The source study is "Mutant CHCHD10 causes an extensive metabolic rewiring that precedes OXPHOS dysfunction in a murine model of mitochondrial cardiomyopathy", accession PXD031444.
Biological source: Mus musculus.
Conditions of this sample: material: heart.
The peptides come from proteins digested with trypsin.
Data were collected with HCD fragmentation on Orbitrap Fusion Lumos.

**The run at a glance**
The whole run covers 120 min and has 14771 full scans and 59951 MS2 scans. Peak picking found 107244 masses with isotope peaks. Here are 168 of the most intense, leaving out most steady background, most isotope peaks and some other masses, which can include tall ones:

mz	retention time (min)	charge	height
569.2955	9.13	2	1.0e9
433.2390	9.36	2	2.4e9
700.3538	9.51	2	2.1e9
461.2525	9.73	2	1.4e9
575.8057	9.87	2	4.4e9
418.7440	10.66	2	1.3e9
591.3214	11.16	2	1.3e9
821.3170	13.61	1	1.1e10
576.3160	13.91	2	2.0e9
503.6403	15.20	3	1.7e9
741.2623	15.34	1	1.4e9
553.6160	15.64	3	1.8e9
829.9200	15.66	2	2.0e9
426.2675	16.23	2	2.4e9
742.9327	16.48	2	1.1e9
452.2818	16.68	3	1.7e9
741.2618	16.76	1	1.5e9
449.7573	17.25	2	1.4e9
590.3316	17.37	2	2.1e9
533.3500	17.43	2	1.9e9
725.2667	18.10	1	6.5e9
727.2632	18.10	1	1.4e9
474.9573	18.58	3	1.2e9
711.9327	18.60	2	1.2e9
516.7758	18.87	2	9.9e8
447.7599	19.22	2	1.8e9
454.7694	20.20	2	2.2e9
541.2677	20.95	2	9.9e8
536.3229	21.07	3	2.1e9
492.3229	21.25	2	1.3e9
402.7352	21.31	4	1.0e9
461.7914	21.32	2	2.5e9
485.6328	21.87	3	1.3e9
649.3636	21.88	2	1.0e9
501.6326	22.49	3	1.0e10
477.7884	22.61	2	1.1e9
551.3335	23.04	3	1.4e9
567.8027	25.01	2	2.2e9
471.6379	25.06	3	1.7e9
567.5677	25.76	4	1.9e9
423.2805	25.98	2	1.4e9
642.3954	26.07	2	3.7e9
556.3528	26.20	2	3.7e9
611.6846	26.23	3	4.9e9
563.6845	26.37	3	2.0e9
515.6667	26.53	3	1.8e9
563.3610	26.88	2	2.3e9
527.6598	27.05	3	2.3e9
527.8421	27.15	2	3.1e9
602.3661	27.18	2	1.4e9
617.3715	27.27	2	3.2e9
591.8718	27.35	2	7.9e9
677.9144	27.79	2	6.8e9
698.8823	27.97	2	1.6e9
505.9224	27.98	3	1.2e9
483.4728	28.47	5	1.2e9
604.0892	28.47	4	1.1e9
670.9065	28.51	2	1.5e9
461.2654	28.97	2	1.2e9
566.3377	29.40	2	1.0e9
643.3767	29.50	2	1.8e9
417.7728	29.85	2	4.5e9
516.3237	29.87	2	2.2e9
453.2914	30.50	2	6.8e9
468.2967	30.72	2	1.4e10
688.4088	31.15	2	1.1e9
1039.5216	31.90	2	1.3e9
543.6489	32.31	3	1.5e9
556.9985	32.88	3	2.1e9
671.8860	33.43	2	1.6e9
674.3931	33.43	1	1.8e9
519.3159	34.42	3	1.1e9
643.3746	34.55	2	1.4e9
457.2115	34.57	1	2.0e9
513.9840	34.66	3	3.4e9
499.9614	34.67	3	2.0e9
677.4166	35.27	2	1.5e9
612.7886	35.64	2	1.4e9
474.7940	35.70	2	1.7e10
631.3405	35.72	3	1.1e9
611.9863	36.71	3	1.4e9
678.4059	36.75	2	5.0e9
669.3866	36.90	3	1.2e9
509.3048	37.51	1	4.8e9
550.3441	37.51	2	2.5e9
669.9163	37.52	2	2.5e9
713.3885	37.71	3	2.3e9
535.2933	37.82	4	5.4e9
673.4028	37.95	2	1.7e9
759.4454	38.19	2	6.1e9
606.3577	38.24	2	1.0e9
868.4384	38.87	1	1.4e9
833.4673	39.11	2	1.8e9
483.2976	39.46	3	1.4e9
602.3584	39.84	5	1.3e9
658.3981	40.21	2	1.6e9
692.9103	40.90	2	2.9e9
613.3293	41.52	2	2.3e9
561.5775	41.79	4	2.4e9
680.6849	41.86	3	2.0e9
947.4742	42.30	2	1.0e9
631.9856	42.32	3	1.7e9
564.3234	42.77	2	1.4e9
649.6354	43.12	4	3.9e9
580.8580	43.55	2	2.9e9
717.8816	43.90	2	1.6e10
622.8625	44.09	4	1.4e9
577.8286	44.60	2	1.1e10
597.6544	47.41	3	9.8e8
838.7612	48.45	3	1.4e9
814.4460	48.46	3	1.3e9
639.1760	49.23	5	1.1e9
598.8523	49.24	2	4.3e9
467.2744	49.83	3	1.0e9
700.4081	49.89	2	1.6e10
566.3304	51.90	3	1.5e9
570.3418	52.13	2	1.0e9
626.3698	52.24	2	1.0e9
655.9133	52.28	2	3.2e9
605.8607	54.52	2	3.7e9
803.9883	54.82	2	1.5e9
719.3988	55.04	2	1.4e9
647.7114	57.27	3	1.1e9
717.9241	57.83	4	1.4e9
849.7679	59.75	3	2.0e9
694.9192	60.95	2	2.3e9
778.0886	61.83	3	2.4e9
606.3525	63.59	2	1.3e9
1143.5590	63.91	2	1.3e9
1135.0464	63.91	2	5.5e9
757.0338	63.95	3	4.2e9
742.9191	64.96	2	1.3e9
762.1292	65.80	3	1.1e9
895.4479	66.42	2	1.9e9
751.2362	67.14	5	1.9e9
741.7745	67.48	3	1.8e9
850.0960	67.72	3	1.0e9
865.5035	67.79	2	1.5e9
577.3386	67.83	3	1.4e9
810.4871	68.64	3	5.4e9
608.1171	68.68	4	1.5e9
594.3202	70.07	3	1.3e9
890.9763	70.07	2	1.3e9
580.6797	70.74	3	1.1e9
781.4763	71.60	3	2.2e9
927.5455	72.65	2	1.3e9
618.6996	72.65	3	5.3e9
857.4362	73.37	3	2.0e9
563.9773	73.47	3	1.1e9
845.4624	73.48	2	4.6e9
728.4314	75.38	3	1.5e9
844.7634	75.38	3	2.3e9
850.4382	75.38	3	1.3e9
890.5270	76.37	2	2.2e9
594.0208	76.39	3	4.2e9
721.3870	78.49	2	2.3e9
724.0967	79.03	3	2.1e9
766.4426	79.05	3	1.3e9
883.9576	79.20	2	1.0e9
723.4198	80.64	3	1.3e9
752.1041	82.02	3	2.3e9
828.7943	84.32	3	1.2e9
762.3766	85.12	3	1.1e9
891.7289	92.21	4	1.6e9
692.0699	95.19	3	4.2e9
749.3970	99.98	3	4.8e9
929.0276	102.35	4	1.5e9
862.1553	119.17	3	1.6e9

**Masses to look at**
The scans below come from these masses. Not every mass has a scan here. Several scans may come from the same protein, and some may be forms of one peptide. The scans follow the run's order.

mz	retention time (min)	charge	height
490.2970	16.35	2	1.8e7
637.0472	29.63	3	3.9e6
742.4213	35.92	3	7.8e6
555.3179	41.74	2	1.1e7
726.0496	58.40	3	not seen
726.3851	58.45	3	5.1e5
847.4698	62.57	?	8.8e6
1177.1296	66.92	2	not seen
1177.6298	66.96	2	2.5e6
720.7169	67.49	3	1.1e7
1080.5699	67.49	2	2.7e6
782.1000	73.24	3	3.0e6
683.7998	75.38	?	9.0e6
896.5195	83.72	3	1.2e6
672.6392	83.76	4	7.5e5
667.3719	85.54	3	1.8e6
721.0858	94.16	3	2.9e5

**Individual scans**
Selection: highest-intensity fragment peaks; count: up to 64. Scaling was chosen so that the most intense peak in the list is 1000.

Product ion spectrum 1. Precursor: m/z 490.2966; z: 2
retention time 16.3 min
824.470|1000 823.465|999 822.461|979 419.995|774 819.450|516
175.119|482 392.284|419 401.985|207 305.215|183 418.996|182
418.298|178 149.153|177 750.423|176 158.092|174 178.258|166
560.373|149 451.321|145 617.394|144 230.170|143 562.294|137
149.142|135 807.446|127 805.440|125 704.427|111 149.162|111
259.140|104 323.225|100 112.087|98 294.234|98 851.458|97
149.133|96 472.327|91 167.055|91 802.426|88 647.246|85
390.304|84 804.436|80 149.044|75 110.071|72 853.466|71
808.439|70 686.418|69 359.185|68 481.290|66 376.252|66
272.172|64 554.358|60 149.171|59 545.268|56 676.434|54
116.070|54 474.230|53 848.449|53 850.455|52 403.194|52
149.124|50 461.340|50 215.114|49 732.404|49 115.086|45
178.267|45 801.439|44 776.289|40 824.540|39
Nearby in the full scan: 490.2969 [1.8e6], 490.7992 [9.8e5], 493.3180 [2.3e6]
First choice: [TMTpro]-LAAGSTR
Match probability: 95%
Could also be: none in contention
Source protein: Pyruvate dehydrogenase phosphatase regulatory subunit, mitochondrial (Pdpr, Q7TSQ8)
Identified fragments:
- R-NH3 immonium, 112.087
- y1-NH3, 158.092
- y1, 175.119
- y2-NH3, 259.140
- intact tag, 305.215
- a1, 390.304
- y4-NH3, 403.194
- b1, 418.298
- a2, 461.340
- y5-NH3, 474.230
- prec-H2O^2+, 481.290
- y6-NH3, 545.268
- b3, 560.373
- y6, 562.294
- b4, 617.394
- a5, 676.434
- b5-H2O, 686.418
- b5, 704.427

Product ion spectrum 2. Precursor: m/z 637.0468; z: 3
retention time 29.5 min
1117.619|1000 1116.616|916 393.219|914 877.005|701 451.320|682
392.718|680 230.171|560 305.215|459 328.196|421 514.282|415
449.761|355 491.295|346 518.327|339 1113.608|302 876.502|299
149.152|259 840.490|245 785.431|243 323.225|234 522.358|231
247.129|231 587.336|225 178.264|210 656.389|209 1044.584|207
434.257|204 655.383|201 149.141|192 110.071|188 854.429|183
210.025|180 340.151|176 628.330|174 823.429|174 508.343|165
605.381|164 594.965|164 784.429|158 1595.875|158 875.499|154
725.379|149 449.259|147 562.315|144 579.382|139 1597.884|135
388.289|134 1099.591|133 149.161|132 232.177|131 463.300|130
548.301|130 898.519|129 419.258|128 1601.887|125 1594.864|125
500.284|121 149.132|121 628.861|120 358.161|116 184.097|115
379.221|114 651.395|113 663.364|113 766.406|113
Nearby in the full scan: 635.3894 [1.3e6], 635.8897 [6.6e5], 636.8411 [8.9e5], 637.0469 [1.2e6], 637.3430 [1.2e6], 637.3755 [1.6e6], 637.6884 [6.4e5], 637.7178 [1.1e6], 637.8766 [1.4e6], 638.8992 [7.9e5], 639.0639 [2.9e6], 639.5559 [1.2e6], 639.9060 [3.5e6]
First choice: unknown

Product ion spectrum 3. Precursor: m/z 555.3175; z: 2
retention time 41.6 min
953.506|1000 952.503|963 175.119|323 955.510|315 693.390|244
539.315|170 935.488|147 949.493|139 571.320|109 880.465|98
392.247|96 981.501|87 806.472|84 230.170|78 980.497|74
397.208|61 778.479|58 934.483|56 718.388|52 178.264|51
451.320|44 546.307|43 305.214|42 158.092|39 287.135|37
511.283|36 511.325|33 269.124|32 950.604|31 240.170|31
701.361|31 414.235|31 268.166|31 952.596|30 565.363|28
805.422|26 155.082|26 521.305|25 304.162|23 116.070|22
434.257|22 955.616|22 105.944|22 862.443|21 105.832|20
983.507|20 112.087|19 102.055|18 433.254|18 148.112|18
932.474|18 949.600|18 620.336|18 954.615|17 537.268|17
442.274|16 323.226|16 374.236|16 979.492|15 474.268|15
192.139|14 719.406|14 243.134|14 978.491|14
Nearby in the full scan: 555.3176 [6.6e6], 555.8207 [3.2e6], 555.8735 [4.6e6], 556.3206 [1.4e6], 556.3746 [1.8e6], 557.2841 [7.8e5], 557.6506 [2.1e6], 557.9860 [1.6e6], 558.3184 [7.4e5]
First choice: [TMTpro]-SFPGIER
Match probability: 99%
Could also be: none in contention
Source protein: Dimethylaniline monooxygenase [N-oxide-forming] 2 (Fmo2, Q8K2I3)
Identified fragments:
- E immonium, 102.055
- R-NH3 immonium, 112.087
- y1-NH3, 158.092
- y1, 175.119
- int(PGI), 268.166
- y2-NH3, 287.135
- y2, 304.162
- intact tag, 305.214
- b1, 392.247
- int(PGIE), 397.208
- y4, 474.268
- a2, 511.325
- b2-H2O, 521.305
- b2, 539.315
- prec-H2O^2+, 546.307
- y5, 571.320
- b4, 693.390
- y6-NH3, 701.361
- y6, 718.388
- a5, 778.479
- b5, 806.472

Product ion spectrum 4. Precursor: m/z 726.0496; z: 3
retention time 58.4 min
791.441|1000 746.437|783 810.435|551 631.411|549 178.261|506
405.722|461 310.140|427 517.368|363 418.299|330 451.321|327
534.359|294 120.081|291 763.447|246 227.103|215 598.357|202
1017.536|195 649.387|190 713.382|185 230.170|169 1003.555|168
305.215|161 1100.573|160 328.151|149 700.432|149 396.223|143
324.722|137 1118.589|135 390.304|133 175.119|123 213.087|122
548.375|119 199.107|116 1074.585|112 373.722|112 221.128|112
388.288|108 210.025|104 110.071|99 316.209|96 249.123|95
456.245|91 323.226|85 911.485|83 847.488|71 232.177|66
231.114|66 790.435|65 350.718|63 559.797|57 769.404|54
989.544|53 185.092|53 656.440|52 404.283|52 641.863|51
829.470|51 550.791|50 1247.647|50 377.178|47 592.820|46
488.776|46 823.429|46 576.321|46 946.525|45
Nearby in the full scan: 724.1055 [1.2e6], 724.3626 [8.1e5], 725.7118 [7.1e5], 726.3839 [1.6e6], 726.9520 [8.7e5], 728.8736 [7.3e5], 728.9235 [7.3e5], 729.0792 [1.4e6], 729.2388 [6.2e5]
First choice: [TMTpro]-LVNC[Carbamidomethyl]PETFTPDM[Oxidation]K[TMTpro]
Match probability: 99%
Could also be: none in contention
Source protein: Pyruvate dehydrogenase phosphatase regulatory subunit, mitochondrial (Pdpr, Q7TSQ8)
Identified fragments:
- F immonium, 120.081
- int(PD-CO), 185.092
- int(TP), 199.107
- int(PD), 213.087
- int(TF-CO), 221.128
- int(PE), 227.103
- int(TF-H2O), 231.114
- int(TF), 249.123
- intact tag, 305.215
- int(PET-H2O), 310.140
- int(PET), 328.151
- y4-CH4SO^2+, 373.722
- a1, 390.304
- y4^2+, 405.722
- b1, 418.299
- y1, 451.321
- y5^2+, 456.245
- b2, 517.368
- y2-CH4SO, 534.359
- y2, 598.357
- b3, 631.411
- y3-CH4SO, 649.387
- y3, 713.382
- y4-CH4SO, 746.437
- a4, 763.447
- b4, 791.441
- y4, 810.435
- y5-CH4SO, 847.488
- y5, 911.485
- a6, 989.544
- b6, 1017.536
- b7-H2O, 1100.573
- b7, 1118.589
- b8-H2O, 1247.647

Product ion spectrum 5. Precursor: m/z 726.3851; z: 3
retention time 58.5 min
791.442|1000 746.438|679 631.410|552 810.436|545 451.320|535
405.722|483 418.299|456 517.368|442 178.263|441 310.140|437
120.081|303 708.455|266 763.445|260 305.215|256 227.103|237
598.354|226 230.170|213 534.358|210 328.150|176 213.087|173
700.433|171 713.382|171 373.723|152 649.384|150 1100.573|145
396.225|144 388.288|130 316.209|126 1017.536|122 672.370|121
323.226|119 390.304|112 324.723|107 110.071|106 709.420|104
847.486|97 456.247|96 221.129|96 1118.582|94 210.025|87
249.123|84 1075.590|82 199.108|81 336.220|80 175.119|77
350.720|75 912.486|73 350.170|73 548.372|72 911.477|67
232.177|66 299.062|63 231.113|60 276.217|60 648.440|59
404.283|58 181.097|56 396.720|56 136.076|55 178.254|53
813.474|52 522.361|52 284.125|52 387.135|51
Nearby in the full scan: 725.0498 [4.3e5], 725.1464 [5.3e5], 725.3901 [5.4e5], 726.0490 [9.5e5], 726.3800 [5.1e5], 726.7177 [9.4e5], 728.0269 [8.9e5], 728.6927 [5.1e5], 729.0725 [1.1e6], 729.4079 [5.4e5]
First choice: [TMTpro]-LVNC[Carbamidomethyl]PETFTPDM[Oxidation]K[TMTpro] picked at isotope +1
Match probability: 99%
Could also be: none in contention
Source protein: Pyruvate dehydrogenase phosphatase regulatory subunit, mitochondrial (Pdpr, Q7TSQ8)
Identified fragments:
- F immonium, 120.081
- int(TP-H2O), 181.097
- int(TP), 199.108
- int(PD), 213.087
- int(TF-CO), 221.129
- int(PE), 227.103
- int(TF-H2O), 231.113
- int(TF), 249.123
- intact tag, 305.215
- int(PET-H2O), 310.140
- int(PET), 328.150
- int(TFT), 350.170
- y4-CH4SO^2+, 373.723
- int(C[Carbamidomethyl]PE), 387.135
- a1, 390.304
- y4-H2O^2+, 396.720
- y4^2+, 405.722
- b1, 418.299
- y1, 451.320
- y5^2+, 456.247
- b2, 517.368
- y2-CH4SO, 534.358
- y2, 598.354
- b3, 631.410
- y3-CH4SO, 649.384
- y3, 713.382
- y4-CH4SO, 746.438
- a4, 763.445
- b4, 791.442
- y4, 810.436
- y5-CH4SO, 847.486
- y5, 911.477
- y5 13C, 912.486
- b6, 1017.536
- b7-H2O, 1100.573
- b7, 1118.582

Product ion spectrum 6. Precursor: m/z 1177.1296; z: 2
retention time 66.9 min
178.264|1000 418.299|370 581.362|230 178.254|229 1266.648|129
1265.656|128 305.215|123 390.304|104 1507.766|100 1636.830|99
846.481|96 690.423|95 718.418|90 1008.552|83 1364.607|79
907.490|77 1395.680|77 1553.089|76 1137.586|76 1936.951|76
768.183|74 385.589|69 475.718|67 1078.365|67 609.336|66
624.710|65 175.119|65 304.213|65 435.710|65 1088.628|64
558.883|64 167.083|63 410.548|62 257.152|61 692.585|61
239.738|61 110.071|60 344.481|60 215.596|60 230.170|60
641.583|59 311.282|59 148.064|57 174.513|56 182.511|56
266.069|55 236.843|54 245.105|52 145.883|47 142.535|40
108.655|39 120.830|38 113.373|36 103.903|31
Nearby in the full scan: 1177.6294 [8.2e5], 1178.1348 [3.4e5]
First choice: [TMTpro]-LYHQLEQETGIQTGYLR
Match probability: 99%
Could also be: none in contention
Source protein: Pyruvate dehydrogenase phosphatase regulatory subunit, mitochondrial (Pdpr, Q7TSQ8)
Identified fragments:
- H immonium, 110.071
- y1, 175.119
- intact tag, 305.215
- a1, 390.304
- b1, 418.299
- b2, 581.362
- y5, 609.336
- a3, 690.423
- b3, 718.418
- b4, 846.481
- y8, 907.490
- y9, 1008.552
- b6, 1088.628
- y10, 1137.586
- y11, 1265.656
- y13, 1507.766

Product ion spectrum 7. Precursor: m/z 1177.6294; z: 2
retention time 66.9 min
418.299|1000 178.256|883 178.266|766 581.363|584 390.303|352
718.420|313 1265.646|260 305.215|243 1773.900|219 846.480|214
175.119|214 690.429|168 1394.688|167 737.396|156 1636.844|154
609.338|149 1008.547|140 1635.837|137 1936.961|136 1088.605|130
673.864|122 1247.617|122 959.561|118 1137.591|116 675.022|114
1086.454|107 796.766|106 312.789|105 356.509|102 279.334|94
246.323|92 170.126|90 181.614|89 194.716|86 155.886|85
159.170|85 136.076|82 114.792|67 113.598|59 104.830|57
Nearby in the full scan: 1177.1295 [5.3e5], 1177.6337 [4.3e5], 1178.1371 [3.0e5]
First choice: [TMTpro]-LYHQLEQETGIQTGYLR picked at isotope +1
Match probability: 99%
Could also be: none in contention
Source protein: Pyruvate dehydrogenase phosphatase regulatory subunit, mitochondrial (Pdpr, Q7TSQ8)
Identified fragments:
- Y immonium, 136.076
- y1, 175.119
- intact tag, 305.215
- a1, 390.303
- b1, 418.299
- b2, 581.363
- y5, 609.338
- a3, 690.429
- b3, 718.420
- y6, 737.396
- b4, 846.480
- b5, 959.561
- y9, 1008.547
- b6, 1088.605
- y10, 1137.591
- y11, 1265.646
- y12, 1394.688
- y14, 1635.837
- y14 13C, 1636.844

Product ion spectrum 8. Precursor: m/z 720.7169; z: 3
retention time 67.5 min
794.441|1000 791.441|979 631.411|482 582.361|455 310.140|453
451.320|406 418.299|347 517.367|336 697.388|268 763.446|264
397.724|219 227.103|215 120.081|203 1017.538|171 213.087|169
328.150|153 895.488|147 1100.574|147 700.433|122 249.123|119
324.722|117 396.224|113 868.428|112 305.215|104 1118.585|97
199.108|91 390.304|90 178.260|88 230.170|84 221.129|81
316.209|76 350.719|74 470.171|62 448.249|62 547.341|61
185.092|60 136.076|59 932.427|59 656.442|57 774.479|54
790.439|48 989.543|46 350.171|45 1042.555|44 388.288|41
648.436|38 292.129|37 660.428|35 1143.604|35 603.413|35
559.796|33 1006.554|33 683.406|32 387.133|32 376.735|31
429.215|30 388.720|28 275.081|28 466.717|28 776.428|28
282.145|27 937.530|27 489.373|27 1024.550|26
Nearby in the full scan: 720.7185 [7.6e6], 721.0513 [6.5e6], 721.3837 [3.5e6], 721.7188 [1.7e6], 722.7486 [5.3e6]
Relative to scan 4, the neutral mass is about 16.00 Da lighter. Recurring here: scan 4's b1, b2, b3, b4, b6, b7 and y1. Moved by the same mass, divided by the ion's charge: scan 4's y2 to 582.361, y3 to 697.388, y4 to 794.441, y4^2+ to 397.724, y5 to 895.488.
First choice: [TMTpro]-LVNC[Carbamidomethyl]PETFTPDMK[TMTpro]
Match probability: 99%
Could also be: none in contention
Source protein: Pyruvate dehydrogenase phosphatase regulatory subunit, mitochondrial (Pdpr, Q7TSQ8)
Identified fragments:
- F immonium, 120.081
- int(PD-CO), 185.092
- int(TP), 199.108
- int(PD), 213.087
- int(TF-CO), 221.129
- int(PE), 227.103
- int(TF), 249.123
- int(NC[Carbamidomethyl]), 275.081
- intact tag, 305.215
- int(PET-H2O), 310.140
- int(PET), 328.150
- int(TFT), 350.171
- int(C[Carbamidomethyl]PE), 387.133
- y4-H2O^2+, 388.720
- a1, 390.304
- y4^2+, 397.724
- b1, 418.299
- y5^2+, 448.249
- y1, 451.320
- a2, 489.373
- b2, 517.367
- y2, 582.361
- a3, 603.413
- b3, 631.411
- y3, 697.388
- a4, 763.446
- y4-H2O, 776.428
- b4, 791.441
- y4, 794.441
- y5, 895.488
- a6, 989.543
- b6, 1017.538
- y6-H2O, 1024.550
- y6, 1042.555
- b7-H2O, 1100.574
- b7, 1118.585
- y7, 1143.604

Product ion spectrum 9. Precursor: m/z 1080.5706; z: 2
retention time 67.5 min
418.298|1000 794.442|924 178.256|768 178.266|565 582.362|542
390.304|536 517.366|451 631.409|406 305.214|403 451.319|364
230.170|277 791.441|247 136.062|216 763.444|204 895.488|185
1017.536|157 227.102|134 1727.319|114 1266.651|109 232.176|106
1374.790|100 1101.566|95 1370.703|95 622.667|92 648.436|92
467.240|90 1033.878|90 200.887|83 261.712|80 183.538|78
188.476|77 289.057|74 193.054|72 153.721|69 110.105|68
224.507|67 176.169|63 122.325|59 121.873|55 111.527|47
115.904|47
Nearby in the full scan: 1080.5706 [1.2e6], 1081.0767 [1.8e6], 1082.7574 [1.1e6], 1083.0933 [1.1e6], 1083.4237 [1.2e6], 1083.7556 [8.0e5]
Same neutral mass as scan 8, at another charge and at about the same time. Recurring here: that scan's b2, b3, b4, b6, y1, y2, y4 and y5.
First choice: [TMTpro]-LVNC[Carbamidomethyl]PETFTPDMK[TMTpro]
Match probability: 99%
Could also be: none in contention
Source protein: Pyruvate dehydrogenase phosphatase regulatory subunit, mitochondrial (Pdpr, Q7TSQ8)
Identified fragments:
- int(PE), 227.102
- intact tag, 305.214
- a1, 390.304
- b1, 418.298
- y1, 451.319
- b2, 517.366
- y2, 582.362
- b3, 631.409
- a4, 763.444
- b4, 791.441
- y4, 794.442
- y5, 895.488
- b6, 1017.536
- b7-NH3, 1101.566

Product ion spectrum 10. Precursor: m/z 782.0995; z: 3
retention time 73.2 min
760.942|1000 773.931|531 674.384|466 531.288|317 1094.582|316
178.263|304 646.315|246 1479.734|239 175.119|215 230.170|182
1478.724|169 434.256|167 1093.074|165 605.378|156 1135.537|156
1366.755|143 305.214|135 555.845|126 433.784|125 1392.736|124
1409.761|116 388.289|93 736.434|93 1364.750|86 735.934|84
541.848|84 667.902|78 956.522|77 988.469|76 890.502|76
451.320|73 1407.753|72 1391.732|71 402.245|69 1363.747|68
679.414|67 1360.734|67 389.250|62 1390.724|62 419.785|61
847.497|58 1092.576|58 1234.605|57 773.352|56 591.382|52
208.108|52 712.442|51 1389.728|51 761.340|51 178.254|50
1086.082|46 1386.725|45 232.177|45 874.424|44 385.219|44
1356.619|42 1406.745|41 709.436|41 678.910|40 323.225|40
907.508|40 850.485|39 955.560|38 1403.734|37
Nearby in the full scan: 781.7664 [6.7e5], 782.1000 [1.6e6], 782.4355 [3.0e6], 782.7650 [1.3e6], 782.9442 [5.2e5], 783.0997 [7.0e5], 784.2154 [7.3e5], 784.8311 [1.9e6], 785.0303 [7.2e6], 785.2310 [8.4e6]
First choice: [TMTpro]-EK[TMTpro]PFVFNLDDENIR
Match probability: 99%
Could also be: none in contention
Source protein: Pleckstrin homology domain-containing family A member 2 (Plekha2, Q9ERS5)
Identified fragments:
- y1, 175.119
- intact tag, 305.214
- y3-NH3, 385.219
- y3, 402.245
- b2^2+, 433.784
- b1, 434.256
- y4, 531.288
- b4^2+, 555.845
- b5^2+, 605.378
- y5, 646.315
- b6^2+, 678.910
- b7^2+, 735.934
- b7^2+ 13C, 736.434
- y6, 761.340
- y7, 874.424
- b10^2+, 907.508
- y8, 988.469
- y9, 1135.537
- y10, 1234.605
- y12, 1478.724
- y12 13C, 1479.734

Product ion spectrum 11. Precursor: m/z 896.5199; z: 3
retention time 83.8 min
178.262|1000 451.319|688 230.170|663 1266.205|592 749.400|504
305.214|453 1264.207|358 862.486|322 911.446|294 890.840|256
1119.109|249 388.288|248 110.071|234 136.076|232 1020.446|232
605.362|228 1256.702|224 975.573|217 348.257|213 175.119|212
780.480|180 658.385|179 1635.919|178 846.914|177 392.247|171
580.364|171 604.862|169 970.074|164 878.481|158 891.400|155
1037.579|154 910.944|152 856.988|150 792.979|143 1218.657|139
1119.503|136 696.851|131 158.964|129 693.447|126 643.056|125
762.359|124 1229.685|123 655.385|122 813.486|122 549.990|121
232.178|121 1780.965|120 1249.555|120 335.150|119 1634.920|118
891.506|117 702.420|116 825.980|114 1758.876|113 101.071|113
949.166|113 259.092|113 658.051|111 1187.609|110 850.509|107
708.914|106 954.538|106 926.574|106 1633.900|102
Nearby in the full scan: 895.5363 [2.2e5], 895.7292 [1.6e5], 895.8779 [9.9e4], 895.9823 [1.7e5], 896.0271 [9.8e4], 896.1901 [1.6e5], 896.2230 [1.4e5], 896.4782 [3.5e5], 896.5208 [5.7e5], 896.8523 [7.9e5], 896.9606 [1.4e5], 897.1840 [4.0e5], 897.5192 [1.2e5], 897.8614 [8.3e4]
First choice: [TMTpro]-SLEDLLNEK[TMTpro]QESLEK[TMTpro]
Match probability: 99%
Could also be: none in contention
Source protein: Microtubule-associated tumor suppressor 1 homolog (Mtus1, Q5HZI1)
Identified fragments:
- Q immonium, 101.071
- intact tag, 305.214
- b1, 392.247
- y1, 451.319
- y2, 580.364
- y3, 693.447
- b4, 749.400
- y4, 780.480
- b9^2+, 825.980
- y9^2+, 856.988
- b5, 862.486
- prec-NH3^3+, 890.840
- y5-H2O, 891.506
- b11^2+, 954.538
- y11^2+, 970.074
- b6, 975.573
- y6, 1037.579
- b14^2+, 1119.109
- b8, 1218.657

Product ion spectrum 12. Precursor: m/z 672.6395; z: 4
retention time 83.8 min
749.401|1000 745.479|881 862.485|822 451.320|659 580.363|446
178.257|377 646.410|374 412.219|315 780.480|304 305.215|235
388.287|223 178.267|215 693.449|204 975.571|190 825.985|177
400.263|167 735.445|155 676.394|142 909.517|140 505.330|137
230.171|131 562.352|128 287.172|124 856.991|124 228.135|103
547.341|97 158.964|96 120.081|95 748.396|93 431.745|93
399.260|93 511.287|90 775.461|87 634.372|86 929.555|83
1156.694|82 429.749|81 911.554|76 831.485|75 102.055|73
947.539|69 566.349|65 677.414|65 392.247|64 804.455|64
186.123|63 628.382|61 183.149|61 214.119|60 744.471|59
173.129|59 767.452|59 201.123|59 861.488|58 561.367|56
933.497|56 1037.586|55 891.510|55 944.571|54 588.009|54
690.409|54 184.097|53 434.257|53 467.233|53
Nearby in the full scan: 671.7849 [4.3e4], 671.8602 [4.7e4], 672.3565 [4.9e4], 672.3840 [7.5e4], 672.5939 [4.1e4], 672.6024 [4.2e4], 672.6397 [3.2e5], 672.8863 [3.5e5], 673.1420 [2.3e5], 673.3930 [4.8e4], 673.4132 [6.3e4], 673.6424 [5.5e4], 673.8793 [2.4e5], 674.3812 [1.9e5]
Same neutral mass as scan 11, in a different charge state and at about the same time. The peaks in common include scan 11's b6, b9^2+, y1, y2, y3, y4, y6 and y9^2+.
First choice: [TMTpro]-SLEDLLNEK[TMTpro]QESLEK[TMTpro]
Match probability: 99%
Could also be: none in contention
Source protein: Microtubule-associated tumor suppressor 1 homolog (Mtus1, Q5HZI1)
Identified fragments:
- E immonium, 102.055
- int(SL-CO), 173.129
- int(SL), 201.123
- int(LN), 228.135
- intact tag, 305.215
- b1, 392.247
- y1, 451.320
- b2, 505.330
- int(K[TMTpro]Q), 561.367
- y2-H2O, 562.352
- y2, 580.363
- b3, 634.372
- int(NEK[TMTpro]), 676.394
- int(EK[TMTpro]Q), 690.409
- y3, 693.449
- y7^2+, 735.445
- b4, 749.401
- y4, 780.480
- int(NEK[TMTpro]Q), 804.455
- b9^2+, 825.985
- y9^2+, 856.991
- b5, 862.485
- y5-H2O, 891.510
- y5, 909.517
- b6, 975.571
- y6, 1037.586

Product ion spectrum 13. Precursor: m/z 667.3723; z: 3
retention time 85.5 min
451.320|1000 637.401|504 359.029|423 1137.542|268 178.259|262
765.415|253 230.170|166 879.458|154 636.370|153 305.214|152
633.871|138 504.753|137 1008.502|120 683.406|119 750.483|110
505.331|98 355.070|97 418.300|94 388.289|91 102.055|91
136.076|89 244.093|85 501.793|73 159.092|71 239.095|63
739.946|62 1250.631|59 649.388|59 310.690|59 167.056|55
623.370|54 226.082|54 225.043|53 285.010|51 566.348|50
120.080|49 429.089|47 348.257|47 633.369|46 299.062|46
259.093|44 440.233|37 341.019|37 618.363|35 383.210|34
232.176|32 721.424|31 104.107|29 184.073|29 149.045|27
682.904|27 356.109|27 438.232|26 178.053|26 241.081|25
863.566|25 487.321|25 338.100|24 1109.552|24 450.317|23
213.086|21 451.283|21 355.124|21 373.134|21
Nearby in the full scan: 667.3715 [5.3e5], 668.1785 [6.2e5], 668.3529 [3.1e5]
First choice: [TMTpro]-LSMENEELLWK[TMTpro]
Match probability: 99%
Could also be: none in contention
Source protein: Microtubule-associated tumor suppressor 1 homolog (Mtus1, Q5HZI1)
Identified fragments:
- E immonium, 102.055
- W immonium, 159.092
- int(EN-H2O), 226.082
- int(EE-H2O), 241.081
- int(EN), 244.093
- int(EE), 259.093
- intact tag, 305.214
- y2-NH3^2+, 310.690
- int(ENE-H2O), 355.124
- int(ENE), 373.134
- b1, 418.300
- y1, 451.320
- b2-H2O, 487.321
- b2, 505.331
- b3, 636.370
- y2, 637.401
- y3, 750.483
- b4, 765.415
- y4, 863.566
- b5, 879.458
- b6, 1008.502
- a7, 1109.552
- b7, 1137.542
- b8, 1250.631

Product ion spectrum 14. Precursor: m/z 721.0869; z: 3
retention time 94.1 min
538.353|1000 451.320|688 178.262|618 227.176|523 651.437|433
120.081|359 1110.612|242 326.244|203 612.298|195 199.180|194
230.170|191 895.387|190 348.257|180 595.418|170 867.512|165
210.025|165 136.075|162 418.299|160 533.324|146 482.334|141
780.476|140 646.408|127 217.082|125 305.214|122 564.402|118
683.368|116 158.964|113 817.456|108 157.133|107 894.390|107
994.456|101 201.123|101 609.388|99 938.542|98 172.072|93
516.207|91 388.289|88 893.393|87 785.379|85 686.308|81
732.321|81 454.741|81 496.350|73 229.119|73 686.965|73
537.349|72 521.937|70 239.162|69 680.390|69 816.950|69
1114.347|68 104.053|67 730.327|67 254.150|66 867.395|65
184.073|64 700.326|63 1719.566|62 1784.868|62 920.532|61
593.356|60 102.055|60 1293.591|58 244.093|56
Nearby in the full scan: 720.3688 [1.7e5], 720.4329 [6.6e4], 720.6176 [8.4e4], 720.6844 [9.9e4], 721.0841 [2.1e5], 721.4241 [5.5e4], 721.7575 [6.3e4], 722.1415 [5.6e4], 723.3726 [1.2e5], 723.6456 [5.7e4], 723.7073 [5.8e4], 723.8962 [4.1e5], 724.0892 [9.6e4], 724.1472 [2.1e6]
First choice: ILVVGIGNSAADIASELSK[TMTpro]
Match probability: 99%
Could also be: none in contention
Source protein: Dimethylaniline monooxygenase [N-oxide-forming] 2 (Fmo2, Q8K2I3)
Identified fragments:
- E immonium, 102.055
- int(GN), 172.072
- a2, 199.180
- int(LS), 201.123
- int(SE), 217.082
- b2, 227.176
- int(DI), 229.119
- intact tag, 305.214
- b3, 326.244
- y1, 451.320
- b5, 482.334
- y2, 538.353
- b6, 595.418
- y3, 651.437
- y4, 780.476
- y5, 867.512
- y6-H2O, 920.532
- y6, 938.542
- b12, 1110.612

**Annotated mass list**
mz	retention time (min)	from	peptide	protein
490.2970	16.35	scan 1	[TMTpro]-LAAGSTR	Pdpr
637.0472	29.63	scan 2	not assigned	-
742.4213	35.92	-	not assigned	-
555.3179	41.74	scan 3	[TMTpro]-SFPGIER	Fmo2
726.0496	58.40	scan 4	[TMTpro]-LVNC[Carbamidomethyl]PETFTPDM[Oxidation]K[TMTpro]	Pdpr
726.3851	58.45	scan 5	[TMTpro]-LVNC[Carbamidomethyl]PETFTPDM[Oxidation]K[TMTpro] picked at isotope +1	Pdpr
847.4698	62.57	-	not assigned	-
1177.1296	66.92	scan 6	[TMTpro]-LYHQLEQETGIQTGYLR	Pdpr
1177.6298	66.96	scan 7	[TMTpro]-LYHQLEQETGIQTGYLR picked at isotope +1	Pdpr
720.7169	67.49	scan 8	[TMTpro]-LVNC[Carbamidomethyl]PETFTPDMK[TMTpro]	Pdpr
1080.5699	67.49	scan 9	[TMTpro]-LVNC[Carbamidomethyl]PETFTPDMK[TMTpro]	Pdpr
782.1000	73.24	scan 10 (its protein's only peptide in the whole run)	[TMTpro]-EK[TMTpro]PFVFNLDDENIR	Plekha2 (rests on one peptide)
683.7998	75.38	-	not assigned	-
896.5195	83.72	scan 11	[TMTpro]-SLEDLLNEK[TMTpro]QESLEK[TMTpro]	Mtus1
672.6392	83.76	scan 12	[TMTpro]-SLEDLLNEK[TMTpro]QESLEK[TMTpro]	Mtus1
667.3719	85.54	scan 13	[TMTpro]-LSMENEELLWK[TMTpro]	Mtus1
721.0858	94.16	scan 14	ILVVGIGNSAADIASELSK[TMTpro]	Fmo2

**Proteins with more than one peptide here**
- Scans 1, 4, 5, 6, 7, 8 and 9: 3 peptides of Pyruvate dehydrogenase phosphatase regulatory subunit, mitochondrial (Pdpr, Q7TSQ8). These scans cover residues 76-82, 107-123 and 353-365 of its 878 residues.
- Scans 3 and 14: 2 peptides of Dimethylaniline monooxygenase [N-oxide-forming] 2 (Fmo2, Q8K2I3). These scans cover residues 159-165 and 187-205 of its 535 residues.
- Scans 11, 12 and 13: 2 peptides of Microtubule-associated tumor suppressor 1 homolog (Mtus1, Q5HZI1). These scans cover residues 1023-1037 and 1163-1173 of its 1210 residues.